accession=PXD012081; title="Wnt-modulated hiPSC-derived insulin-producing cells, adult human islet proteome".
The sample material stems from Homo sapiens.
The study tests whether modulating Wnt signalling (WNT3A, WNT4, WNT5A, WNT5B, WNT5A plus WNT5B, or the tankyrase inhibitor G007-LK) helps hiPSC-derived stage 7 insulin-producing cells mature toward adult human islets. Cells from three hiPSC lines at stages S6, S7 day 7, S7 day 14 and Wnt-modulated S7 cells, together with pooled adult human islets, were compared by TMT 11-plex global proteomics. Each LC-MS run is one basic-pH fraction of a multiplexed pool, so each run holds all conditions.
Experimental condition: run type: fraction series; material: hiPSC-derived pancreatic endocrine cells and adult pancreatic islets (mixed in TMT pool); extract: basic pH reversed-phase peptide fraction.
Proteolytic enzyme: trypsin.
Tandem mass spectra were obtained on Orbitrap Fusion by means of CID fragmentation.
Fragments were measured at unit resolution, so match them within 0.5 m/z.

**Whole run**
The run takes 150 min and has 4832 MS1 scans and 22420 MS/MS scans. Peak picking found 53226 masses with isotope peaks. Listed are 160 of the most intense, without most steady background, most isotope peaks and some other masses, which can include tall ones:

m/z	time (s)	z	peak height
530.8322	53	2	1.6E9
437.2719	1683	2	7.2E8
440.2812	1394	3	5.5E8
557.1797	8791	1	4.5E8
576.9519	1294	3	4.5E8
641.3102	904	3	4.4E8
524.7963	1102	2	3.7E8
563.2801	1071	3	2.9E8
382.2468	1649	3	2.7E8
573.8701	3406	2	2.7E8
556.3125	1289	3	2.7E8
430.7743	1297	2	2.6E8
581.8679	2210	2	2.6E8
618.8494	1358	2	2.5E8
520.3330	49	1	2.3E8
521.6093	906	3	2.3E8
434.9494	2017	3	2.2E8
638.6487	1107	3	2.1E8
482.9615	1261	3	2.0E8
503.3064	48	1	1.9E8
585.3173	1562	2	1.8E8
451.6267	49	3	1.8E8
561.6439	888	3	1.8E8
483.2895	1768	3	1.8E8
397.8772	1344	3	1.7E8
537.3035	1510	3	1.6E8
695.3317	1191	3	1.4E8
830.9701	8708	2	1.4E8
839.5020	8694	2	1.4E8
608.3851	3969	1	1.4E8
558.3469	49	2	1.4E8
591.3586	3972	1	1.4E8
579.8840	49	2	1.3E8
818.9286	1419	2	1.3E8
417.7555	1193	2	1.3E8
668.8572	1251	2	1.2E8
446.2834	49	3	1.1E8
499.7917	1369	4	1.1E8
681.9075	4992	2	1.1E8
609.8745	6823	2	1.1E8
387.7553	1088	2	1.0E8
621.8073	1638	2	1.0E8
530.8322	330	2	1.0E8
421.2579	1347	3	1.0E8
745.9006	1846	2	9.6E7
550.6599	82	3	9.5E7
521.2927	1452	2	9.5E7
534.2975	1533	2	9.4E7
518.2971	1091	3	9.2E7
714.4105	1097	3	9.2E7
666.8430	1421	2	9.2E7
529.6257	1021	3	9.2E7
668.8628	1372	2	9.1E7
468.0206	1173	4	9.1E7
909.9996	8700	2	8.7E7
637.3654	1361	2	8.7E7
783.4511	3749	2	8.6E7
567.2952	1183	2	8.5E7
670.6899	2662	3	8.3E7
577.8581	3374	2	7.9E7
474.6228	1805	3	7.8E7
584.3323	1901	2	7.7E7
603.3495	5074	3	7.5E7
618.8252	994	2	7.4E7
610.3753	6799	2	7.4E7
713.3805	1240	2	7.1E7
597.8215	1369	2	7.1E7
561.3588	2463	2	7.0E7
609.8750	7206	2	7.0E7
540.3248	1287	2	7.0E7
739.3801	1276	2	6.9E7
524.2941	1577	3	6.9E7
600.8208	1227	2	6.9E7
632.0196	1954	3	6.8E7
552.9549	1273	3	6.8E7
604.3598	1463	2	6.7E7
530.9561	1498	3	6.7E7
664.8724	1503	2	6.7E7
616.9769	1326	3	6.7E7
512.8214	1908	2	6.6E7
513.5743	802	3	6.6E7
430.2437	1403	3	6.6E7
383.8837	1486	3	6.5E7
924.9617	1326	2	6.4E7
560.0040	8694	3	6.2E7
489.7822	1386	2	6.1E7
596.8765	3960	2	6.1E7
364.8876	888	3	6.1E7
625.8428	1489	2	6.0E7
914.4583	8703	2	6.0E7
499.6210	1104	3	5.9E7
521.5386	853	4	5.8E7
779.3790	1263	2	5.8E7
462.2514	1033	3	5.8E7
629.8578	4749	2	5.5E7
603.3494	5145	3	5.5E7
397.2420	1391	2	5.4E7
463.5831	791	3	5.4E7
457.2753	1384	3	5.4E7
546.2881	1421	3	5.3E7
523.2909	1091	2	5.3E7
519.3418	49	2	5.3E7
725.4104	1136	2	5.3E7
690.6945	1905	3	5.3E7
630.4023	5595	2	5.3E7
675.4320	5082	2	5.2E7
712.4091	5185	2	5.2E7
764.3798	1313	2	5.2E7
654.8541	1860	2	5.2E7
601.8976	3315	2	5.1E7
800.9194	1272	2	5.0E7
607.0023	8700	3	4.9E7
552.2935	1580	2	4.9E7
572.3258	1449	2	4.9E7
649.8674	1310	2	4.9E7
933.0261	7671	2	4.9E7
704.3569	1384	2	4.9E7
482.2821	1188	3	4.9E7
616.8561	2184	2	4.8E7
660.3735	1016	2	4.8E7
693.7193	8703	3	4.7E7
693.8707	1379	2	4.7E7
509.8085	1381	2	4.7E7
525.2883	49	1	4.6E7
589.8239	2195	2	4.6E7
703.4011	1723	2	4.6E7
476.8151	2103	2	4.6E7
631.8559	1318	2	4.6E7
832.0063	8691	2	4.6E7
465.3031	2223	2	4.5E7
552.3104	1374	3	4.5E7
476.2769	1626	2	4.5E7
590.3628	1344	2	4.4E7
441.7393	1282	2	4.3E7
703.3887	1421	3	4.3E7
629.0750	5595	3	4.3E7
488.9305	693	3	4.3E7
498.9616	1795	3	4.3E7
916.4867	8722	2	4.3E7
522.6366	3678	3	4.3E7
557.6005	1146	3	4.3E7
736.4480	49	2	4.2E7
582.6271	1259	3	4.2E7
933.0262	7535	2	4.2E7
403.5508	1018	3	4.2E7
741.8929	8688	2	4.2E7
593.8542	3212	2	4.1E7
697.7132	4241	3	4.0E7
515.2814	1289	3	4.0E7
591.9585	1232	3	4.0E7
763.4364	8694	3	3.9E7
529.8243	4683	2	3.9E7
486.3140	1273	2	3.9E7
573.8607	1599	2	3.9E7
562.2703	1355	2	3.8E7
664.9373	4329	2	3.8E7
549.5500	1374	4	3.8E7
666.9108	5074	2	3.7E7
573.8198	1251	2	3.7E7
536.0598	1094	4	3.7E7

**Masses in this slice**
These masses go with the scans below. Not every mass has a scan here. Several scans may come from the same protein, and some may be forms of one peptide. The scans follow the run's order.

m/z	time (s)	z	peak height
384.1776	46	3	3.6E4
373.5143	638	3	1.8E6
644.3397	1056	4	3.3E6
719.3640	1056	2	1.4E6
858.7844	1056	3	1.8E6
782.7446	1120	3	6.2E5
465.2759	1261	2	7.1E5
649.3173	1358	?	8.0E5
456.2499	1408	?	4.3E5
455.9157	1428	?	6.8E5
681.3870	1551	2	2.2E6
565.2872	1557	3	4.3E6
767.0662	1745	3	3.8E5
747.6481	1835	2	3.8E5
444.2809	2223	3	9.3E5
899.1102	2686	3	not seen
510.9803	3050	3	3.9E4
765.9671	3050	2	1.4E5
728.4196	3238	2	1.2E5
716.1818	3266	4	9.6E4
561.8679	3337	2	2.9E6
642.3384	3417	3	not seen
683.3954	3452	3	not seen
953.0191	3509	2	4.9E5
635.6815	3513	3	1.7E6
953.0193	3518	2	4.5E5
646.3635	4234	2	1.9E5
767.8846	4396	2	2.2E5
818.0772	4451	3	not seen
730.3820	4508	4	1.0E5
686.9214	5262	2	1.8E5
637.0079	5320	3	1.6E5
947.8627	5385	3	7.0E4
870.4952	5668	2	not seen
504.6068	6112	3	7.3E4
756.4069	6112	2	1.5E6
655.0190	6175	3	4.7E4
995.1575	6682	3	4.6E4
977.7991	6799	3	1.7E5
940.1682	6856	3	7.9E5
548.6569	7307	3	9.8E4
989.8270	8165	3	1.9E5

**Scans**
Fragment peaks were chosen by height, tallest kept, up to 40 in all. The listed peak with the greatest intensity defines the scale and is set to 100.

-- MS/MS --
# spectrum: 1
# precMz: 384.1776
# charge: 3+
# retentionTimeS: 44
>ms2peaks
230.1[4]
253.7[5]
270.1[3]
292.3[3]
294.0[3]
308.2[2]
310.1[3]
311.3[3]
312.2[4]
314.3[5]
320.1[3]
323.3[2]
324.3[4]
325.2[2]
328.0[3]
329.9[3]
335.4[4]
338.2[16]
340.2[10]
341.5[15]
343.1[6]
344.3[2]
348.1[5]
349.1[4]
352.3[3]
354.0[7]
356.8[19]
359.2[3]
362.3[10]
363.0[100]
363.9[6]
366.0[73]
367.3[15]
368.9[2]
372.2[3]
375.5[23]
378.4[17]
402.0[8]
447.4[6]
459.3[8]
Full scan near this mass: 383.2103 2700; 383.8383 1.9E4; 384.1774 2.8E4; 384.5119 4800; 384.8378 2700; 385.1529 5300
Peptide: [TMT6plex]-EM[Oxidation]GEM[Oxidation]HR, probability 0.90
Source protein: Epithelial cell adhesion molecule (EPCAM, P16422)
Fragment annotation: 312.2: y2, 359.2: b1, 378.4: prec-H2O+++, 459.3: y3

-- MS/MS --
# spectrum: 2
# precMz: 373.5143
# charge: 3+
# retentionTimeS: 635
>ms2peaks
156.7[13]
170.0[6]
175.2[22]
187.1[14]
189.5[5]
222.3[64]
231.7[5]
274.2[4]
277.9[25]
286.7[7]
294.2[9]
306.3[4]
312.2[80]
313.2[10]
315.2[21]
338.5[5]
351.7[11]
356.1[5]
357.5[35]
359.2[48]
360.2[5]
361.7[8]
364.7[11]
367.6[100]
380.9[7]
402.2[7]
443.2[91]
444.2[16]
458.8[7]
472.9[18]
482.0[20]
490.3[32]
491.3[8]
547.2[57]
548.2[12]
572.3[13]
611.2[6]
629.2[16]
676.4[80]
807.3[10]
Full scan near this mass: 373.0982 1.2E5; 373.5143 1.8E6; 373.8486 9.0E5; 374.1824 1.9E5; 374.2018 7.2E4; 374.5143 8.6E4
Peptide: [TMT6plex]-EMGEMHR, probability 0.99
Source protein: Epithelial cell adhesion molecule (EPCAM, P16422)
Fragment annotation: 156.7: y2++, 175.2: y1, 222.3: y3++, 274.2: b3++, 286.7: y4++, 294.2: y2-H2O, 312.2: y2, 315.2: y5++, 359.2: b1, 360.2: b1 isotope, 367.6: prec-H2O+++, 380.9: y6++, 443.2: y3, 444.2: y3 isotope, 472.9: b6++, 490.3: b2, 491.3: b2 isotope, 547.2: b3, 548.2: b3 isotope, 572.3: y4, 611.2: y5-H2O, 629.2: y5, 676.4: b4, 807.3: b5

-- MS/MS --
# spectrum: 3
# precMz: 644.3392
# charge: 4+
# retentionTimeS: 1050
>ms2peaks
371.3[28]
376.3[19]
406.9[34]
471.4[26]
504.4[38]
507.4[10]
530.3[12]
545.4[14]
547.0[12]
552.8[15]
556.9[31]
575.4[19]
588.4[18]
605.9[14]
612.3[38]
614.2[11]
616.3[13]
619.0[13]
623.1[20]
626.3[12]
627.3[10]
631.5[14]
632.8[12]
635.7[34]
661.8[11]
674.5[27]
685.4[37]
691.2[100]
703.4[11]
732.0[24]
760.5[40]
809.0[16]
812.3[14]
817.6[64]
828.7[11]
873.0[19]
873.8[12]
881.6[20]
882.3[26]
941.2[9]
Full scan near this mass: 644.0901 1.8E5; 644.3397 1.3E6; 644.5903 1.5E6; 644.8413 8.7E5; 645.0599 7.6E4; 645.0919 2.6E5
Peptide: [TMT6plex]-EGNNPAENGDAK[TMT6plex]TDQAQK[TMT6plex], probability 0.99
Source protein: Non-histone chromosomal protein HMG-17 (HMGN2, P05204)
Fragment annotation: 376.3: y1, 406.9: b6++, 504.4: y2, 530.3: b3, 556.9: b9++, 575.4: y3, 612.3: y13+++, 614.2: b10++, 626.3: b4-H2O, 674.5: y8++, 685.4: y4-H2O, 703.4: y4, 732.0: y9++, 760.5: y10++, 812.3: b6, 817.6: y11++, 828.7: b12++, 882.3: y12++

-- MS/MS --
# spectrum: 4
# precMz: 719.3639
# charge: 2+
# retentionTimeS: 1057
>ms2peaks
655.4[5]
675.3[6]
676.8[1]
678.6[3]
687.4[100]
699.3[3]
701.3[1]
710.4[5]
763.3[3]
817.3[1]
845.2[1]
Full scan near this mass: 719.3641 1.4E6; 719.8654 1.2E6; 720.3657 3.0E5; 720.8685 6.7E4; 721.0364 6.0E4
Peptide: [TMT6plex]-NSEDAVM[Oxidation]TAVR, probability 0.60
Source protein: E1A-binding protein p400 (EP400, Q96L91), if the peptide is right
Fragment annotation: 710.4: prec-H2O++, 763.3: y7

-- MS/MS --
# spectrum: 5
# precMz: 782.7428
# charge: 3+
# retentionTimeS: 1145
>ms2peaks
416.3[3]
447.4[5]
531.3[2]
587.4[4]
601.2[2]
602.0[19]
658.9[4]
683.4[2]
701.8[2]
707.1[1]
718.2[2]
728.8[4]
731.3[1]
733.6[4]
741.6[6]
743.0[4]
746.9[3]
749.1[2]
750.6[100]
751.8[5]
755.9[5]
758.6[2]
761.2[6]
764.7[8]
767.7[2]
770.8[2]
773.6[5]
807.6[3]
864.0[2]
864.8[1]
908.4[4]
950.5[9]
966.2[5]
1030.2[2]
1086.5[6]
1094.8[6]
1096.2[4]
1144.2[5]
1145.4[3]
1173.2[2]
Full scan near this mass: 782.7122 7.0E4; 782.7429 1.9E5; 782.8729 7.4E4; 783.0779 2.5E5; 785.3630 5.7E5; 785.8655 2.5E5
Peptide: [TMT6plex]-ADAGK[TMT6plex]EGN[Deamidated]NPAENGDAK[TMT6plex], probability 0.70; else [TMT6plex]-ADAGK[TMT6plex]EGNN[Deamidated]PAENGDAK[TMT6plex], probability 0.15
These differ only in where the modification sits.
Source protein: Non-histone chromosomal protein HMG-17 (HMGN2, P05204)
Fragment annotation under the best match: 416.3: b2, 447.4: y2, 602.0: b8++ or y13+++, 733.6: y5, 743.0: b11++, 807.6: b12++, 950.5: b15++, 966.2: y15++

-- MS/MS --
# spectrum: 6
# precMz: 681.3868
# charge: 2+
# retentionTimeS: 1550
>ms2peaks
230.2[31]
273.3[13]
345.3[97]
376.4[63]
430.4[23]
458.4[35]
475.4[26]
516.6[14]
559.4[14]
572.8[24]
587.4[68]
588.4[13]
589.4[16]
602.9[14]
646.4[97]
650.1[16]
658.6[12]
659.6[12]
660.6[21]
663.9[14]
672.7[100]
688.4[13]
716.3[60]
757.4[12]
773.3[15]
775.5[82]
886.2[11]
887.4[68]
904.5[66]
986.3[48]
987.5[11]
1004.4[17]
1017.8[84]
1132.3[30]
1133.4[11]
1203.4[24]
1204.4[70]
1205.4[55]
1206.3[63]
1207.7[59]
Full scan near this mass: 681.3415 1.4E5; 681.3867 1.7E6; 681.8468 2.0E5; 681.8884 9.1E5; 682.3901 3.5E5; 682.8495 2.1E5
Peptide: [TMT6plex]-DIEEGNVK[TMT6plex], probability 0.99
Source protein: Hephaestin (HEPH, Q9BQS7)
Fragment annotation: 345.3: b1, 376.4: y1, 430.4: a2, 458.4: b2, 475.4: y2, 559.4: a3, 587.4: b3, 588.4: b3 isotope, 589.4: y3, 646.4: y4, 672.7: prec-H2O++, 688.4: a4, 716.3: b4, 773.3: b5, 775.5: y5, 887.4: b6, 904.5: y6

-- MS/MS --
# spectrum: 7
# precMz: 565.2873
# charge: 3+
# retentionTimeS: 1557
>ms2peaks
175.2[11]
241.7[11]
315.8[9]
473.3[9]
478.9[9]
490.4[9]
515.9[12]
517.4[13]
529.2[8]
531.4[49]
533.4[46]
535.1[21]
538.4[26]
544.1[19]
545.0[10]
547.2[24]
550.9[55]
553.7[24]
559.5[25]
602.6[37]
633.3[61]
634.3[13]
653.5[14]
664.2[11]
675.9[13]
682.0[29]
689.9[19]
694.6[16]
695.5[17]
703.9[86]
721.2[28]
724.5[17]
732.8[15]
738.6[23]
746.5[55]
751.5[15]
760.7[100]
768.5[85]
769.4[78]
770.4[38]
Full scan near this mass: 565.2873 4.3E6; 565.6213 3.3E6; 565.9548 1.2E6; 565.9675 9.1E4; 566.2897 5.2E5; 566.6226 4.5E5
Peptide: [TMT6plex]-NC[Carbamidomethyl]C[Carbamidomethyl]GPSRPFTLR, probability 0.99
Source protein: Phospholipid scramblase 1 (PLSCR1, O15162)
Fragment annotation: 175.2: y1, 515.9: y9++, 531.4: b7++, 559.5: prec-H2O+++, 633.3: y5, 634.3: y5 isotope, 653.5: b9++, 664.2: b3, 675.9: y11++, 703.9: b10++, 721.2: b4, 751.5: b11-H2O++, 760.7: b11++

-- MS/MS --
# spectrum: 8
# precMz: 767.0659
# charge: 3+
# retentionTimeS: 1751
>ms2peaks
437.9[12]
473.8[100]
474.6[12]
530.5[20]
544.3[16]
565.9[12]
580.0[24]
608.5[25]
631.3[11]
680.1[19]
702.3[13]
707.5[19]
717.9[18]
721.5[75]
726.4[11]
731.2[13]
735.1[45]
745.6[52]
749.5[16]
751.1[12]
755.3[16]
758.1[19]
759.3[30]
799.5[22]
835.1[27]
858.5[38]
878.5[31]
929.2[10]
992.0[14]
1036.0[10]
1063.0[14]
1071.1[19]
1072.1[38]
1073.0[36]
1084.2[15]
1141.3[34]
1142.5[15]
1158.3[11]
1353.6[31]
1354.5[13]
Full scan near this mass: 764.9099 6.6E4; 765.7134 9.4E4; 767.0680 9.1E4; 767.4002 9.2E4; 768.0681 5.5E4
Peptide: [TMT6plex]-SAASREDLVGPEVGASPQSGR, probability 0.99
Source protein: Ras-specific guanine nucleotide-releasing factor RalGPS2 (RALGPS2, Q86X27)
Fragment annotation: 473.8: b7++, 530.5: b8++, 544.3: y5, 580.0: b9++, 608.5: b10++, 631.3: y6, 702.3: y7 or b5, 721.5: b12++, 735.1: y15++, 759.3: y8, 799.5: y16++ or b14++, 835.1: b15++, 858.5: y9, 878.5: b16++, 992.0: y20++, 1063.0: b20++, 1141.3: y12, 1142.5: y12 isotope, 1158.3: b9, 1353.6: y14, 1354.5: y14 isotope

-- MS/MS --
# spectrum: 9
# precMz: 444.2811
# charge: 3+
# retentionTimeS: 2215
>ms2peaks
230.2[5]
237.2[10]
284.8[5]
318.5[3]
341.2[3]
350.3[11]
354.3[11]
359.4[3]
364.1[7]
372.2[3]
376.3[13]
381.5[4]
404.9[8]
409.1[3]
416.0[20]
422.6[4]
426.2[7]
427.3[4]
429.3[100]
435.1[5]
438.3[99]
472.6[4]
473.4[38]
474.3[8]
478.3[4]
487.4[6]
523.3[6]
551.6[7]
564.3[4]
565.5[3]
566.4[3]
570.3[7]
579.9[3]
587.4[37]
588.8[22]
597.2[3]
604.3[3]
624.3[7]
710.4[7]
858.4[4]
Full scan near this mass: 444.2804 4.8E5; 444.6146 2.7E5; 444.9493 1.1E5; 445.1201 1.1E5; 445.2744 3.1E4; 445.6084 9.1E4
Peptide: [TMT6plex]-QVLHTFK[TMT6plex], probability 0.90
Source protein: Fibronectin type III and SPRY domain-containing protein 1 (FSD1, Q9BTV5)
Fragment annotation: 354.3: b4++, 376.3: y1, 404.9: b5++, 429.3: a2, 487.4: y6++, 523.3: y2, 570.3: b3, 624.3: y3

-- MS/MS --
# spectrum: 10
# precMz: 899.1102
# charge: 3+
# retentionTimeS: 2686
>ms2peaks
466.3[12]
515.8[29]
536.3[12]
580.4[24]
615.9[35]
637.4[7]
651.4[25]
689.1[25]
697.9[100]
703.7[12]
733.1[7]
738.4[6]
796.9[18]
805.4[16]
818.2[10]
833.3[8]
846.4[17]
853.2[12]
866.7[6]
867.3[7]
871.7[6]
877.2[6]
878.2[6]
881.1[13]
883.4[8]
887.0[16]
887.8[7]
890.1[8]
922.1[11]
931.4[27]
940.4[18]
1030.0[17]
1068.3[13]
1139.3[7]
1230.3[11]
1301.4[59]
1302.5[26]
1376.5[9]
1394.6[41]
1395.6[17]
Peptide: [TMT6plex]-C[Carbamidomethyl]ENQGLVEAAPGTAQSDTTC[Carbamidomethyl]K[TMT6plex], probability 0.99
Source protein: Tumor necrosis factor receptor superfamily member 3 (LTBR, P36941)
Fragment annotation: 466.3: b6++, 515.8: b7++, 536.3: y2, 580.4: b8++, 615.9: b9++, 637.4: y3, 651.4: b10++, 697.9: y11++, 738.4: y4, 805.4: b14-H2O++, 818.2: b5, 833.3: y14++, 853.2: y5, 922.1: b16++, 931.4: b6, 940.4: y6, 1030.0: b18++, 1068.3: y7, 1139.3: y8, 1230.3: b9, 1301.4: b10, 1302.5: b10 isotope, 1376.5: y11-H2O, 1394.6: y11, 1395.6: y11 isotope

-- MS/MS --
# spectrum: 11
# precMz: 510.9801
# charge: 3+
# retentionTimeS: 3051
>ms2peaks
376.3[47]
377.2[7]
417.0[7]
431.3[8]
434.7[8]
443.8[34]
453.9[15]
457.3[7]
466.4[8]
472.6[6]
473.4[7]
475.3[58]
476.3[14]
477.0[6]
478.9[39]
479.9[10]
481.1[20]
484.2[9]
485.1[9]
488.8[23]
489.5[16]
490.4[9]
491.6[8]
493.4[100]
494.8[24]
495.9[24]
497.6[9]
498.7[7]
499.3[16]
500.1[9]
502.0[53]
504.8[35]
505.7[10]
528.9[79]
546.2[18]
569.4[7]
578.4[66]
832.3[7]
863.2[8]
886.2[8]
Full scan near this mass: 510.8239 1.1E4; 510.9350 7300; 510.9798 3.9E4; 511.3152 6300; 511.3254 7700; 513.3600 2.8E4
Peptide: [TMT6plex]-AINTQEVAVK[TMT6plex], probability 0.99
Source protein: Huntingtin-interacting protein 1 (HIP1, O00291)
Fragment annotation: 376.3: y1, 377.2: y1 isotope, 434.7: b6-H2O++, 443.8: b6++, 457.3: y2-H2O, 475.3: y2, 476.3: y2 isotope, 484.2: b7-H2O++, 493.4: b7++, 502.0: y7++, 528.9: b8++, 546.2: y3, 569.4: b9-H2O++, 578.4: b9++

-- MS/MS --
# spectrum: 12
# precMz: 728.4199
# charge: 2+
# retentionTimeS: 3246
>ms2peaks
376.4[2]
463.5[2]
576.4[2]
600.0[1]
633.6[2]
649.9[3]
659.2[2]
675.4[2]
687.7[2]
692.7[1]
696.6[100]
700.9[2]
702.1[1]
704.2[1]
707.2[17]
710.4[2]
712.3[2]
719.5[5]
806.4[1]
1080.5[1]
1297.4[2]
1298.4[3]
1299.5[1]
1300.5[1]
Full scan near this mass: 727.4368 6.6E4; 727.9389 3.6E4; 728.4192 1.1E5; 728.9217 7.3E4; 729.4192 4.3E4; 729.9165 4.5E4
Peptide: [TMT6plex]-ATTM[Oxidation]MVLSK[TMT6plex], probability 0.85
Source protein: Asparaginyl-tRNA synthetase (NARS2, Q96I59)
Fragment annotation: 576.4: y3, 719.5: prec-H2O++, 1080.5: b8

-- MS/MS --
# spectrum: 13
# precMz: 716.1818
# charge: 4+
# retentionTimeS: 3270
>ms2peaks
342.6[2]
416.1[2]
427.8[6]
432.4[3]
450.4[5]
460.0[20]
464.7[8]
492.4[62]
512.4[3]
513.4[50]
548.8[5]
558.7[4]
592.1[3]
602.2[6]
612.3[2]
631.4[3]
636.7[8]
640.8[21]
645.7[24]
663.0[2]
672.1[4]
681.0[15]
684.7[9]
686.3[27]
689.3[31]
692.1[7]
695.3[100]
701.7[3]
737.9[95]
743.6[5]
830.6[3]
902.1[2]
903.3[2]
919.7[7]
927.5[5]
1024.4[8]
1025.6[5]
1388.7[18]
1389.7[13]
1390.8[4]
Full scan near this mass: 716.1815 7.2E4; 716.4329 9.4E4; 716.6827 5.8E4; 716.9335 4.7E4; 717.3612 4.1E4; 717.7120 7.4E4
Peptide: [TMT6plex]-NK[TMT6plex]PGPYSSVPPPSAPPPK[TMT6plex]K[TMT6plex], probability 0.99
Source protein: Nucleolar and coiled-body phosphoprotein 1 (NOLC1, Q14978)
Fragment annotation: 460.0: y9+++, 492.4: y10+++, 640.8: y8++, 645.7: b8++, 686.3: b9-NH3++ or b9-H2O++, 689.3: y9++, 695.3: b9++, 737.9: y10++, 743.6: b10++, 919.7: b14++, 927.5: y4, 1388.7: b9, 1389.7: b9 isotope

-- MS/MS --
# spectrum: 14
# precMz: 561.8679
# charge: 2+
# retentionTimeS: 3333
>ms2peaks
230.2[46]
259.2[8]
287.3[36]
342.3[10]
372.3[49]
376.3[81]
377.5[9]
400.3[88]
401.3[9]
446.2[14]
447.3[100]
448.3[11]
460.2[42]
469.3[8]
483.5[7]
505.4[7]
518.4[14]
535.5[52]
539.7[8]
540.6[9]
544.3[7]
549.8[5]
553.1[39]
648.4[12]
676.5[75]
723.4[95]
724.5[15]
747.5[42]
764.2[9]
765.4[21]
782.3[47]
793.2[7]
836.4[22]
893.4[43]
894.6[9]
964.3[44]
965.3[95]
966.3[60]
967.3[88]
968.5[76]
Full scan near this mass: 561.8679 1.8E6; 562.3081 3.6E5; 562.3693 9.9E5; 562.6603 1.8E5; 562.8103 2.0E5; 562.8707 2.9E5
Peptide: unassigned

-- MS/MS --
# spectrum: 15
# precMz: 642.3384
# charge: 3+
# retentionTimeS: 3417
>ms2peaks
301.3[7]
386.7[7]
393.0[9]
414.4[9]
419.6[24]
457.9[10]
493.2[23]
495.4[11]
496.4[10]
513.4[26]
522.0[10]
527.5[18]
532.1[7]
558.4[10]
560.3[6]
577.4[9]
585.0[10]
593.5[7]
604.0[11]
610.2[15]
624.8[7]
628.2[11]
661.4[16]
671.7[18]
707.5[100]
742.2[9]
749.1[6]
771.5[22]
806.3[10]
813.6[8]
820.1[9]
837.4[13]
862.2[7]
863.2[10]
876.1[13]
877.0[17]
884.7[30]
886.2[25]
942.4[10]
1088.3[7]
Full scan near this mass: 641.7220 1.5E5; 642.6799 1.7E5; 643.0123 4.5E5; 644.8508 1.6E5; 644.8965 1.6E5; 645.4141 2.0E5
Peptide: [TMT6plex]-M[Oxidation]NMLAGPQPYGGSK[TMT6plex], probability 0.45; else [TMT6plex]-MNM[Oxidation]LAGPQPYGGSK[TMT6plex], probability 0.40
These differ only in where the modification sits.
Source protein: 182 kDa tankyrase-1-binding protein (TNKS1BP1, Q9C0C2)
Fragment annotation under the best match: 532.1: y8++, 577.4: y4, 593.5: b9++, 806.3: b5, 837.4: y6, 863.2: b6, 942.4: b7-H2O, 1088.3: b8

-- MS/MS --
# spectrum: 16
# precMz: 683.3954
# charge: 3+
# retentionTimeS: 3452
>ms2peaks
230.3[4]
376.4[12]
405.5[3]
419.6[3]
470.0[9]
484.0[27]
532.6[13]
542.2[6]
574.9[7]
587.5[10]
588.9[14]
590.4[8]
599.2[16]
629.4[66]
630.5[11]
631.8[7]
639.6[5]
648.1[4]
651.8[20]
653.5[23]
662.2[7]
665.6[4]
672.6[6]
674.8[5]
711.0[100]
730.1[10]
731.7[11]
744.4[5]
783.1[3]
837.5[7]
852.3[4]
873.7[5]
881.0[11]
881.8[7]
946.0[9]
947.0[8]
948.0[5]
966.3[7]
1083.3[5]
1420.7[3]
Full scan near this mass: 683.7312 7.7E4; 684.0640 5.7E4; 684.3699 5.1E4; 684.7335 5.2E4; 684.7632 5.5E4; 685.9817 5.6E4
Peptide: [TMT6plex]-K[TMT6plex]PPGENDFDTIK[TMT6plex], probability 0.98
Source protein: Microtubule-associated serine/threonine-protein kinase 1 (MAST1, Q9Y2H9)
Fragment annotation: 376.4: y1, 484.0: y6++ or b5++, 532.6: b6-H2O++ or y7-H2O++, 587.5: b1, 590.4: y3, 599.2: b7++, 672.6: b8++, 730.1: b9++, 731.7: y11++

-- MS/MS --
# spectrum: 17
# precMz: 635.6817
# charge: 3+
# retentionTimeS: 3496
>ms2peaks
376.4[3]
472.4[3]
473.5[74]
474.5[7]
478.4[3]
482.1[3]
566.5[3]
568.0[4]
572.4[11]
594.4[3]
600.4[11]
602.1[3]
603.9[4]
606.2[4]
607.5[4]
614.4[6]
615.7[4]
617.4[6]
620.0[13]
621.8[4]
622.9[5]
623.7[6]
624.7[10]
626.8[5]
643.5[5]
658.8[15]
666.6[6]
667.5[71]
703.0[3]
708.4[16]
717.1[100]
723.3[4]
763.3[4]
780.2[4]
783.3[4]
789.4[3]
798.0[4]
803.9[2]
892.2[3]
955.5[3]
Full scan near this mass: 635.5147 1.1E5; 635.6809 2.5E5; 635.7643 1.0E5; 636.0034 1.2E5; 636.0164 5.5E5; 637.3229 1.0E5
Peptide: [TMT6plex]-C[Carbamidomethyl]PLYEANGQAVPK[TMT6plex], probability 0.99
Source protein: Lysine-specific histone demethylase 1A (KDM1A, O60341)
Fragment annotation: 376.4: y1, 473.5: y2, 474.5: y2 isotope, 572.4: y3 or a3, 600.4: b3, 643.5: y4, 667.5: b10++, 717.1: b11++

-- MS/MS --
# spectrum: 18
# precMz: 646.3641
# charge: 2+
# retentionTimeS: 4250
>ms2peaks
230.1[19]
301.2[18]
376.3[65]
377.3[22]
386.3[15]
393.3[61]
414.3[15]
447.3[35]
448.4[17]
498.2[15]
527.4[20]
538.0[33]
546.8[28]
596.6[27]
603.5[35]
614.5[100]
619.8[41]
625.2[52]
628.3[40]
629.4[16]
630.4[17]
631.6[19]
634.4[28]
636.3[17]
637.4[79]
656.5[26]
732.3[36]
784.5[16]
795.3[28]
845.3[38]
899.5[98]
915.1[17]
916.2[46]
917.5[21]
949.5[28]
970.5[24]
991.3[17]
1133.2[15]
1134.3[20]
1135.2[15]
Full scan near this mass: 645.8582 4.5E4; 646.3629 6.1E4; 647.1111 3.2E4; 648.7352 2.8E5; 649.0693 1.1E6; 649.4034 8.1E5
Peptide: [TMT6plex]-ALLEQDAFR, probability 0.99
Source protein: Ankyrin repeat and BTB/POZ domain-containing protein 2 (ABTB2, Q8N961)
Fragment annotation: 301.2: b1, 386.3: a2, 393.3: y3, 414.3: b2, 527.4: b3, 636.3: y5, 637.4: prec-H2O++, 656.5: b4, 784.5: b5, 899.5: b6, 970.5: b7

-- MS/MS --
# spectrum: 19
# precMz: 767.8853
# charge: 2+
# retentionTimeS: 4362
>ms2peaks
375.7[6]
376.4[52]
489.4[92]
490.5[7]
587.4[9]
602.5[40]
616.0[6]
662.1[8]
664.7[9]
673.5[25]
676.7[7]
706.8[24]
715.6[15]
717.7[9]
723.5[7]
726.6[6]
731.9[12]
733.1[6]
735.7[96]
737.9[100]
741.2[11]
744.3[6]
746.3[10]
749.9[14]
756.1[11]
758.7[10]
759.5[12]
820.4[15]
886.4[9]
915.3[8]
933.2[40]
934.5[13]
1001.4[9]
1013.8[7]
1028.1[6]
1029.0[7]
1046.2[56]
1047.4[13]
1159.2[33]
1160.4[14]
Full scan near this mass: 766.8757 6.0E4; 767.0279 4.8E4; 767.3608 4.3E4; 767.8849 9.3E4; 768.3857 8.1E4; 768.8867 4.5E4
Peptide: [Acetyl]-M[Oxidation]DGGDDGNLIIK[TMT6plex], probability 0.99
Source protein: PSME3-interacting protein (PSME3IP1, Q9GZU8)
Fragment annotation: 376.4: y1, 489.4: y2, 490.5: y2 isotope, 587.4: y9++, 602.5: y3, 616.0: y10++, 673.5: y11++, 715.6: y4, 758.7: prec-H2O++, 820.4: b8, 886.4: y6, 915.3: b9-H2O, 933.2: b9, 1001.4: y7, 1046.2: b10, 1159.2: b11, 1160.4: b11 isotope

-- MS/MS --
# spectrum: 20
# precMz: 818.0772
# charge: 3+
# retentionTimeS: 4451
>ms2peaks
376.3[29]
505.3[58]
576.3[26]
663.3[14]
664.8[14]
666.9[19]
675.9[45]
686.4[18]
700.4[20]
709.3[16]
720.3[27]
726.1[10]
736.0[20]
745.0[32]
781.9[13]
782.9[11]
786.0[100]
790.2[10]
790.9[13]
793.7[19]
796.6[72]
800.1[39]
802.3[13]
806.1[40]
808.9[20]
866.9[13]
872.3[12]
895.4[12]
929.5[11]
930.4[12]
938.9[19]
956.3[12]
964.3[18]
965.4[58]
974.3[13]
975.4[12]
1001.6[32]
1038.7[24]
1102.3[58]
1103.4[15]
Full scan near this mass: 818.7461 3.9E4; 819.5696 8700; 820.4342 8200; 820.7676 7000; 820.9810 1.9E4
Peptide: [TMT6plex]-TELLGEETPM[Oxidation]AADEGSAEK[TMT6plex], probability 0.99
Source protein: Histone-lysine N-methyltransferase EHMT1 (EHMT1, Q9H9B1)
Fragment annotation: 376.3: y1, 505.3: y2, 576.3: y3, 663.3: y4, 664.8: b10-H2O++, 666.9: y11-H2O++, 675.9: y11++, 686.4: b4, 700.4: b11-H2O++, 709.3: b11++, 720.3: y5, 736.0: b12-H2O++, 745.0: b12++, 781.9: y13-H2O++, 790.9: y13++, 802.3: b13++, 866.9: b14++, 895.4: b15++, 938.9: b16++, 965.4: b17-H2O++, 974.3: b17++, 1001.6: b7

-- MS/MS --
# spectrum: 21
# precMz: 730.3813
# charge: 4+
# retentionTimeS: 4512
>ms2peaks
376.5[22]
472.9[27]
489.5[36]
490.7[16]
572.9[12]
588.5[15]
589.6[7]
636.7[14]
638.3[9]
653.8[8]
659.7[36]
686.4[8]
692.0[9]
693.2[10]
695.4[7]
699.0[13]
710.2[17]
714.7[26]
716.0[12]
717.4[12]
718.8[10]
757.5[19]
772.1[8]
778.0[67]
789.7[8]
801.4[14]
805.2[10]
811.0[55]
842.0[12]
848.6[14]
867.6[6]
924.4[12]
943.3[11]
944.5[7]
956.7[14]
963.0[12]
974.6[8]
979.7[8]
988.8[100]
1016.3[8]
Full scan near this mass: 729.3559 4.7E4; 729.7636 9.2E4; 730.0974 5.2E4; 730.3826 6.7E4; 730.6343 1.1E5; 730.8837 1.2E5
Peptide: [TMT6plex]-QM[Oxidation]IAVADENQNHHLEPEEVLK[TMT6plex], probability 0.99
Source protein: 45 kDa calcium-binding protein (SDF4, Q9BRK5)
Fragment annotation: 376.5: y1, 489.5: y2, 490.7: y2 isotope, 588.5: y3, 589.6: y3 isotope, 659.7: b15+++, 692.0: b16+++, 717.4: y4, 778.0: b18+++, 811.0: b19+++, 848.6: b20+++ or y20-H2O+++, 867.6: b13++, 924.4: b14++, 974.6: b7, 979.7: b15-H2O++, 988.8: b15++

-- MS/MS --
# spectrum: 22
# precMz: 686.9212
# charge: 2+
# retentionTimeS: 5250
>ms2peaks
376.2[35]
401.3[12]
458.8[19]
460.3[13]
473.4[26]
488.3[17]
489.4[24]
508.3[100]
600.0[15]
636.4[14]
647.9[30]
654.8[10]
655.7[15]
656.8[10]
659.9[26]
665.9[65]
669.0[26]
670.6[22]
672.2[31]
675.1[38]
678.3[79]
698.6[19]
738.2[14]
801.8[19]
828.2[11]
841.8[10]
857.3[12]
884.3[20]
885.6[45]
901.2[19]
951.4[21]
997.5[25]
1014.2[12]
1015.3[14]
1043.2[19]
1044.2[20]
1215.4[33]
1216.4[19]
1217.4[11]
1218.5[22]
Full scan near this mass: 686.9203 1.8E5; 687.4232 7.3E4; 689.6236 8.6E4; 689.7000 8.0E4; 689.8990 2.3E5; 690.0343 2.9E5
Peptide: [TMT6plex]-GNSPLWLK[TMT6plex], probability 0.99
Source protein: Protein sidekick-2 (SDK2, Q58EX2)
Fragment annotation: 376.2: y1, 401.3: b2, 460.3: a3, 488.3: b3, 489.4: y2, 675.1: y3, 678.3: prec-H2O++, 698.6: b5, 884.3: b6, 885.6: y5, 997.5: b7

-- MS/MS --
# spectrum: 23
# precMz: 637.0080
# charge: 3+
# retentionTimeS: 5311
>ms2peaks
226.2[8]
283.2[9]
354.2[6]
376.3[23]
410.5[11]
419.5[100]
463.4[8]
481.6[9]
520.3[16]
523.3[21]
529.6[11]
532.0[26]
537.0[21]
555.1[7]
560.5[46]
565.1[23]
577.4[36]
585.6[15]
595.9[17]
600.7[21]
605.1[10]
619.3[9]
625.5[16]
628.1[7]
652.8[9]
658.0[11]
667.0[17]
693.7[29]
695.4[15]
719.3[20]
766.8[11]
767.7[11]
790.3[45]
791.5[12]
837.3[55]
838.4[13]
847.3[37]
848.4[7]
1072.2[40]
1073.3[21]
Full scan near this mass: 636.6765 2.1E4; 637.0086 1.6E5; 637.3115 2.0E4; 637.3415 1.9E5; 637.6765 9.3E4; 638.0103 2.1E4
Peptide: [TMT6plex]-MNMLAGPQPYGGSK[TMT6plex], probability 0.99
Source protein: 182 kDa tankyrase-1-binding protein (TNKS1BP1, Q9C0C2)
Fragment annotation: 376.3: y1, 419.5: y6++, 463.4: y2, 520.3: y3, 532.0: y8++, 537.0: b8++, 560.5: y9++, 577.4: y4, 585.6: b9++, 595.9: y10++, 652.8: y11++, 658.0: b10-H2O++, 667.0: b10++, 695.4: b11++, 719.3: b4, 767.7: b13++, 790.3: b5, 791.5: b5 isotope, 837.3: y6, 838.4: y6 isotope, 847.3: b6, 848.4: b6 isotope

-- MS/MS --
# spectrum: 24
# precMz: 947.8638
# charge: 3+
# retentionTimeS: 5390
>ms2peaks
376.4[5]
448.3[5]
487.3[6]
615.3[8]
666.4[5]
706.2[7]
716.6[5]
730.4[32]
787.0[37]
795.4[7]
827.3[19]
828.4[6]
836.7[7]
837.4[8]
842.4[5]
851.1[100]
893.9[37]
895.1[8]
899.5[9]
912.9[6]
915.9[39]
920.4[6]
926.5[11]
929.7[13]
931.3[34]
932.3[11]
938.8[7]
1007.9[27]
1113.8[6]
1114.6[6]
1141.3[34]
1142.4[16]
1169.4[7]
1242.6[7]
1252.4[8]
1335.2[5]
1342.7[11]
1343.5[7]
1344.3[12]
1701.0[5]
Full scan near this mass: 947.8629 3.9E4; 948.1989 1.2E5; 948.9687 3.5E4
Peptide: [TMT6plex]-QEQPDK[TMT6plex]FQIQPLPQSENK[TMT6plex], probability 0.99
Source protein: PHD finger protein 21A (PHF21A, Q96BD5)
Fragment annotation: 376.4: y1, 487.3: b2, 615.3: b3, 706.2: y4, 730.4: b8++, 787.0: b9++, 827.3: b5, 828.4: b5 isotope, 851.1: b10++, 899.5: b11++, 931.3: y6, 932.3: y6 isotope, 1007.9: y13++, 1114.6: y15++, 1141.3: y8, 1142.4: y8 isotope, 1242.6: y17++, 1252.4: y9-NH3, 1701.0: b10

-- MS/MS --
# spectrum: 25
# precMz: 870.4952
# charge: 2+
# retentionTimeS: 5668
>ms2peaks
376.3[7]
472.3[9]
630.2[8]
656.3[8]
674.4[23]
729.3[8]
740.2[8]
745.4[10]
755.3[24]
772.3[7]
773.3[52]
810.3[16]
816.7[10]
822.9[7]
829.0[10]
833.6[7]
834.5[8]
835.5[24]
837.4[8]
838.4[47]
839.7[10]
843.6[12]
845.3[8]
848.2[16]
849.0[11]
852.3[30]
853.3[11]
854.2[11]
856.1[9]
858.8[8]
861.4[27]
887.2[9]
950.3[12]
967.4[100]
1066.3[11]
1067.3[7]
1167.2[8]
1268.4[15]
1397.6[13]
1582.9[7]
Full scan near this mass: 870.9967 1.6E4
Peptide: [TMT6plex]-IETTVPPSGLNLNR, probability 0.90
Source protein: DNA (cytosine-5)-methyltransferase 1 (DNMT1, P26358)
Fragment annotation: 472.3: b2, 656.3: b4-H2O, 674.4: b4, 745.4: a5, 755.3: b5-H2O or y7-H2O, 773.3: y7 or b5, 852.3: b6-H2O, 861.4: prec-H2O++, 950.3: y9-NH3, 967.4: y9, 1268.4: y12, 1397.6: y13

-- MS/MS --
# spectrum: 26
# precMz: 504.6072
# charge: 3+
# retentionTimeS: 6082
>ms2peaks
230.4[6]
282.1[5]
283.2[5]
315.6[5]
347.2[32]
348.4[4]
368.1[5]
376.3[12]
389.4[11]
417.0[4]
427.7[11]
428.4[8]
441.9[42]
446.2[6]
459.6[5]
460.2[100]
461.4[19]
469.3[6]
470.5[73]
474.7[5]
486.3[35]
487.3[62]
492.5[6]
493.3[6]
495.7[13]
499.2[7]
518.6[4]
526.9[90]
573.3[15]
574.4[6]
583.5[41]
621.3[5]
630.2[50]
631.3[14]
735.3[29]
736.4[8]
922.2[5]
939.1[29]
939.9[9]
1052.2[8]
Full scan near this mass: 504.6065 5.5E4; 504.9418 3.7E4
Peptide: [TMT6plex]-YVENFGLIDGR, probability 0.99
Source protein: Signal peptidase complex subunit 2 (SPCS2, Q15005)
Fragment annotation: 315.6: y6++, 347.2: y3, 389.4: y7++, 441.9: b5++, 446.2: y8++, 460.2: y4, 461.4: y4 isotope, 470.5: b6++, 526.9: b7++, 573.3: y5, 583.5: b8++, 621.3: b3, 630.2: y6, 631.3: y6 isotope, 735.3: b4, 736.4: b4 isotope

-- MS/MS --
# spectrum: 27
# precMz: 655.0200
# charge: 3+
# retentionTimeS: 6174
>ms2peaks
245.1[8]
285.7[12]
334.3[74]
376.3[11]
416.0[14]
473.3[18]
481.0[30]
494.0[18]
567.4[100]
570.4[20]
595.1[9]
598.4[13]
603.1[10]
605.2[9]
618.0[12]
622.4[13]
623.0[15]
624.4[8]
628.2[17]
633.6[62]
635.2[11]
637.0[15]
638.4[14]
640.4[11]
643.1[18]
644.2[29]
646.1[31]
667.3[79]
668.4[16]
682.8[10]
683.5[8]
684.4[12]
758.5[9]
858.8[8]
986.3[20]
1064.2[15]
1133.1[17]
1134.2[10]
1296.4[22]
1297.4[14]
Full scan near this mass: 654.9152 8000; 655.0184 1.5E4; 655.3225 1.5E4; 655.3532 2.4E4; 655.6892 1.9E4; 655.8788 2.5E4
Peptide: [TMT6plex]-VC[Carbamidomethyl]EDGPVFYPPPK[TMT6plex], probability 0.99
Source protein: Ribonuclease T2 (RNASET2, O00584)
Fragment annotation: 285.7: y3++, 334.3: y4++, 376.3: y1, 416.0: y5++, 473.3: y2, 494.0: b7++, 567.4: b8++, 570.4: y3, 667.3: y4, 668.4: y4 isotope, 986.3: b7, 1296.4: b9, 1297.4: b9 isotope

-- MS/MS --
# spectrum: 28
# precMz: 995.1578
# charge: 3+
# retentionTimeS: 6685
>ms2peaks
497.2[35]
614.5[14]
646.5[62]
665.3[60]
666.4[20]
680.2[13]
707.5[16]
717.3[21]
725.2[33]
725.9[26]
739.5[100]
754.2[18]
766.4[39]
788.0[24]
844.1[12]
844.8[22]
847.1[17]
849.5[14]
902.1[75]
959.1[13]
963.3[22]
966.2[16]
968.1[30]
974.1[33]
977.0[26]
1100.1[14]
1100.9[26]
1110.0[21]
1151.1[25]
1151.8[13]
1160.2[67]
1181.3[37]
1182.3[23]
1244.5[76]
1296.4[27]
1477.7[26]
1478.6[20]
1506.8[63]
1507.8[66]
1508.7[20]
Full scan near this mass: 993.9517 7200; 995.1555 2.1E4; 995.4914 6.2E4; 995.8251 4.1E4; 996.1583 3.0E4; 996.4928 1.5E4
Peptide: [TMT6plex]-QNAHFSTM[Oxidation]EWPIDGGTSLTPAPPQR, probability 0.90
Source protein: LLGL scribble cell polarity complex component 2 (LLGL2, Q6P1M3)
Fragment annotation: 497.2: y4, 646.5: b9++, 665.3: y6, 666.4: y6 isotope, 680.2: b4, 739.5: b10++, 754.2: y15++, 766.4: y7, 788.0: b11++, 844.8: b12++, 847.1: y16++, 902.1: b13++, 959.1: b15++, 1110.0: b18++, 1151.1: b19-H2O++, 1160.2: b19++, 1244.5: b21++, 1477.7: b10, 1478.6: b10 isotope, 1506.8: y15, 1507.8: y15 isotope

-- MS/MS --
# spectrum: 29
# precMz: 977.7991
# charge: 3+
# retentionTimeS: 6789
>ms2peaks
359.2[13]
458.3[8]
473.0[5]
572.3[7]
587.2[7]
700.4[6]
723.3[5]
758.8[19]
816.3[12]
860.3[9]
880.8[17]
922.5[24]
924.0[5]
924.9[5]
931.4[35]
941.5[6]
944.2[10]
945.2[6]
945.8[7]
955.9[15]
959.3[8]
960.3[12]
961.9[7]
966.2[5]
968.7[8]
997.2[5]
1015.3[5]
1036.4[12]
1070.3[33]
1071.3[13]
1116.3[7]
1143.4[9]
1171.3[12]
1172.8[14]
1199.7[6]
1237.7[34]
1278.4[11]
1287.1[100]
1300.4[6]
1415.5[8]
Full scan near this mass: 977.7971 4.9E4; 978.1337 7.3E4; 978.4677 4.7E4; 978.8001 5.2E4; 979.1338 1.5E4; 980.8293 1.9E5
Peptide: [TMT6plex]-AHDYEVAQMGNADETPIC[Carbamidomethyl]LEVPSR, probability 0.99
Source protein: Pogo transposable element with KRAB domain (POGK, Q9P215)
Fragment annotation: 359.2: y3, 458.3: y4, 572.3: b8++, 587.2: y5, 700.4: y6, 723.3: b11++, 758.8: b12++, 816.3: b13++, 860.3: y7, 880.8: b14++, 922.5: b15-H2O++, 931.4: b15++, 944.2: b6, 945.2: b6 isotope, 959.3: y17++, 997.2: b7-H2O, 1015.3: b7, 1036.4: b17++, 1070.3: y9, 1071.3: y9 isotope, 1116.3: b18++, 1143.4: b8, 1171.3: y10, 1172.8: b19++, 1237.7: b20++, 1278.4: b21-H2O++ or b21-NH3++, 1287.1: b21++, 1300.4: y11, 1415.5: y12

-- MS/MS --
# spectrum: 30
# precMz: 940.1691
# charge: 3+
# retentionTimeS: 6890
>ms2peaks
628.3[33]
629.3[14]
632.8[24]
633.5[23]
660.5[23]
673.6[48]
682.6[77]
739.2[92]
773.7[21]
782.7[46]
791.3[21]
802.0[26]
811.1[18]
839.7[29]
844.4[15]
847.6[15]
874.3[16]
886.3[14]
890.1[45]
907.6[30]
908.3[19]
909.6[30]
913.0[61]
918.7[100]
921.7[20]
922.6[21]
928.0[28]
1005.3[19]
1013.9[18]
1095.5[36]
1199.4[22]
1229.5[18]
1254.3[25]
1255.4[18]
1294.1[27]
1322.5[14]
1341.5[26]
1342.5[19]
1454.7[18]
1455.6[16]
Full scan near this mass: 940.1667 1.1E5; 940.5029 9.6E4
Peptide: none found

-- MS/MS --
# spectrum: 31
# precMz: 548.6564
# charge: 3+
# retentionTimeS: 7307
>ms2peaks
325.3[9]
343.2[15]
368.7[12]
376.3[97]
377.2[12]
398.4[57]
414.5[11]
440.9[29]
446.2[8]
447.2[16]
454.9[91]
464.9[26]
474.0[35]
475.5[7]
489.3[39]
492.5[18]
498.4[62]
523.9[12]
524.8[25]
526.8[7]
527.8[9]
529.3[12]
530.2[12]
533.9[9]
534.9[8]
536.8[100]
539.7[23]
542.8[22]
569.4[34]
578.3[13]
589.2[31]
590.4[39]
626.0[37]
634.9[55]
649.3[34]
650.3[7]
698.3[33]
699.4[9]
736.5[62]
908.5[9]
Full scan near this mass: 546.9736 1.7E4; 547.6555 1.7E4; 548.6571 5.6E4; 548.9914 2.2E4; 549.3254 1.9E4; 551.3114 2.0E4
Peptide: [TMT6plex]-ISGPNPLSC[Carbamidomethyl]LK[TMT6plex], probability 0.99
Source protein: rRNA-processing protein UTP23 homolog (UTP23, Q9BRU9)
Fragment annotation: 325.3: y3++, 343.2: b1, 368.7: y4++, 376.3: y1, 377.2: y1 isotope, 398.4: b6++, 454.9: b7++, 464.9: y6-H2O++, 474.0: y6++, 489.3: y2, 498.4: b8++, 542.8: prec-H2O+++, 569.4: b9-H2O++, 578.3: b9++, 626.0: b10-H2O++, 634.9: b10++, 649.3: y3, 650.3: y3 isotope, 698.3: b5, 699.4: b5 isotope, 736.5: y4, 908.5: b7

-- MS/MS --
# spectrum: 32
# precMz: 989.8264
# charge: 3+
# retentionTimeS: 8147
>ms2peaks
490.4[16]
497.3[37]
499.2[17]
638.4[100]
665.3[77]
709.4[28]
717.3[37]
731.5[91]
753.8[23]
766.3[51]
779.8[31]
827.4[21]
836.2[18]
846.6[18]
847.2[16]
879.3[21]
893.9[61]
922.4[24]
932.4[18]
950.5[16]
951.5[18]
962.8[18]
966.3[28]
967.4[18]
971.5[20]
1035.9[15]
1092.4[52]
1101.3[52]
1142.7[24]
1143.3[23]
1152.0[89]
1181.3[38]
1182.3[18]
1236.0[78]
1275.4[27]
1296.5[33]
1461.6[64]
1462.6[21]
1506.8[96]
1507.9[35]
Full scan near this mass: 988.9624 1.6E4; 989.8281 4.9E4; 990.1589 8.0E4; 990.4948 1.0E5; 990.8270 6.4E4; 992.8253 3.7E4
Relative to scan 28, the neutral mass is about 15.99 Da lighter. Shared peaks include scan 28's y4, y6, y7, y15, y15++ and y16++. Moved by the same mass, divided by the ion's charge: that scan's b9++ to 638.4, b10 to 1461.6, b10++ to 731.5, b11++ to 779.8, b13++ to 893.9.
Peptide: [TMT6plex]-QNAHFSTMEWPIDGGTSLTPAPPQR, probability 0.99
Source protein: LLGL scribble cell polarity complex component 2 (LLGL2, Q6P1M3)
Fragment annotation: 497.3: y4, 638.4: b9++, 665.3: y6, 731.5: b10++, 753.8: y15++, 766.3: y7, 779.8: b11++, 827.4: b5 or b12-H2O++, 836.2: b12++, 846.6: y16++, 879.3: y8, 893.9: b13++, 922.4: b14++, 966.3: y9, 967.4: y9 isotope, 1035.9: b17-H2O++, 1092.4: b18-H2O++, 1101.3: b18++, 1143.3: b19-NH3++ or b19-H2O++, 1152.0: b19++, 1181.3: y12, 1182.3: y12 isotope, 1236.0: b21++, 1275.4: b9, 1296.5: y13, 1461.6: b10, 1462.6: b10 isotope, 1506.8: y15, 1507.9: y15 isotope

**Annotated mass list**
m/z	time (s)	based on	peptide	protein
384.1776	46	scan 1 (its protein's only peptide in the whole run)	[TMT6plex]-EM[Oxidation]GEM[Oxidation]HR	EPCAM (rests on one peptide)
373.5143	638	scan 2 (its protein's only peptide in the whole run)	[TMT6plex]-EMGEMHR	EPCAM (rests on one peptide)
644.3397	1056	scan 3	[TMT6plex]-EGNNPAENGDAK[TMT6plex]TDQAQK[TMT6plex]	HMGN2
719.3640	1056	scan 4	[TMT6plex]-NSEDAVM[Oxidation]TAVR (uncertain)	EP400, if the peptide is right
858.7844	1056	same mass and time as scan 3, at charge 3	[TMT6plex]-EGNNPAENGDAK[TMT6plex]TDQAQK[TMT6plex]	HMGN2
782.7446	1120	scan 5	[TMT6plex]-ADAGK[TMT6plex]EGN[Deamidated]NPAENGDAK[TMT6plex] (site uncertain)	HMGN2
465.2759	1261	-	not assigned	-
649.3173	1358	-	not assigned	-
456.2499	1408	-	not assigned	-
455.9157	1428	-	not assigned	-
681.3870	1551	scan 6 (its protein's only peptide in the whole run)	[TMT6plex]-DIEEGNVK[TMT6plex]	HEPH (rests on one peptide)
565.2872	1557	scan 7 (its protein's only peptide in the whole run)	[TMT6plex]-NC[Carbamidomethyl]C[Carbamidomethyl]GPSRPFTLR	PLSCR1 (rests on one peptide)
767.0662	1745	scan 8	[TMT6plex]-SAASREDLVGPEVGASPQSGR	RALGPS2
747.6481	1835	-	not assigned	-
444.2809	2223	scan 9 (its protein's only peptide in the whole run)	[TMT6plex]-QVLHTFK[TMT6plex]	FSD1 (rests on one peptide)
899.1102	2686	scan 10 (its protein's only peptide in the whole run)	[TMT6plex]-C[Carbamidomethyl]ENQGLVEAAPGTAQSDTTC[Carbamidomethyl]K[TMT6plex]	LTBR (rests on one peptide)
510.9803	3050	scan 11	[TMT6plex]-AINTQEVAVK[TMT6plex]	HIP1
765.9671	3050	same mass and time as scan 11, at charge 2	[TMT6plex]-AINTQEVAVK[TMT6plex]	HIP1
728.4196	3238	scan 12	[TMT6plex]-ATTM[Oxidation]MVLSK[TMT6plex]	NARS2
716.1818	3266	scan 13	[TMT6plex]-NK[TMT6plex]PGPYSSVPPPSAPPPK[TMT6plex]K[TMT6plex]	NOLC1
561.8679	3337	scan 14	not assigned	-
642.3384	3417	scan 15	[TMT6plex]-M[Oxidation]NMLAGPQPYGGSK[TMT6plex] (site uncertain)	TNKS1BP1
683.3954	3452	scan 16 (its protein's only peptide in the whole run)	[TMT6plex]-K[TMT6plex]PPGENDFDTIK[TMT6plex]	MAST1 (rests on one peptide)
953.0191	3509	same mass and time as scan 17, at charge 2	[TMT6plex]-C[Carbamidomethyl]PLYEANGQAVPK[TMT6plex]	KDM1A
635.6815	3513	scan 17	[TMT6plex]-C[Carbamidomethyl]PLYEANGQAVPK[TMT6plex]	KDM1A
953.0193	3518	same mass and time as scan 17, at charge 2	[TMT6plex]-C[Carbamidomethyl]PLYEANGQAVPK[TMT6plex]	KDM1A
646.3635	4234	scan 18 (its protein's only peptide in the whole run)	[TMT6plex]-ALLEQDAFR	ABTB2 (rests on one peptide)
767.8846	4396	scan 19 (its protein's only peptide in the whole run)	[Acetyl]-M[Oxidation]DGGDDGNLIIK[TMT6plex]	PSME3IP1 (rests on one peptide)
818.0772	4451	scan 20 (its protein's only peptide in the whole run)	[TMT6plex]-TELLGEETPM[Oxidation]AADEGSAEK[TMT6plex]	EHMT1 (rests on one peptide)
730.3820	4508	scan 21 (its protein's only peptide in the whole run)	[TMT6plex]-QM[Oxidation]IAVADENQNHHLEPEEVLK[TMT6plex]	SDF4 (rests on one peptide)
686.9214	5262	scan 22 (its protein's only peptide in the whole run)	[TMT6plex]-GNSPLWLK[TMT6plex]	SDK2 (rests on one peptide)
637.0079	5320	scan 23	[TMT6plex]-MNMLAGPQPYGGSK[TMT6plex]	TNKS1BP1
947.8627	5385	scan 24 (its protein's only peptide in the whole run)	[TMT6plex]-QEQPDK[TMT6plex]FQIQPLPQSENK[TMT6plex]	PHF21A (rests on one peptide)
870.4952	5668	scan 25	[TMT6plex]-IETTVPPSGLNLNR	DNMT1
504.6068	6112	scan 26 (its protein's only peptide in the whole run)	[TMT6plex]-YVENFGLIDGR	SPCS2 (rests on one peptide)
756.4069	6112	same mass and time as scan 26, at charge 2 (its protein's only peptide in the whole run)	[TMT6plex]-YVENFGLIDGR	SPCS2 (rests on one peptide)
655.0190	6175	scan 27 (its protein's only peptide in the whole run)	[TMT6plex]-VC[Carbamidomethyl]EDGPVFYPPPK[TMT6plex]	RNASET2 (rests on one peptide)
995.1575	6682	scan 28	[TMT6plex]-QNAHFSTM[Oxidation]EWPIDGGTSLTPAPPQR	LLGL2
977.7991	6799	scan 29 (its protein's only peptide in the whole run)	[TMT6plex]-AHDYEVAQMGNADETPIC[Carbamidomethyl]LEVPSR	POGK (rests on one peptide)
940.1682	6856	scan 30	not assigned	-
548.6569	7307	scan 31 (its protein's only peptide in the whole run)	[TMT6plex]-ISGPNPLSC[Carbamidomethyl]LK[TMT6plex]	UTP23 (rests on one peptide)
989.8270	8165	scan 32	[TMT6plex]-QNAHFSTMEWPIDGGTSLTPAPPQR	LLGL2

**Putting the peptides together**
- Scans 3 and 5: 2 peptides of Non-histone chromosomal protein HMG-17 (HMGN2, P05204). These scans cover residues 60-82 of its 90 residues.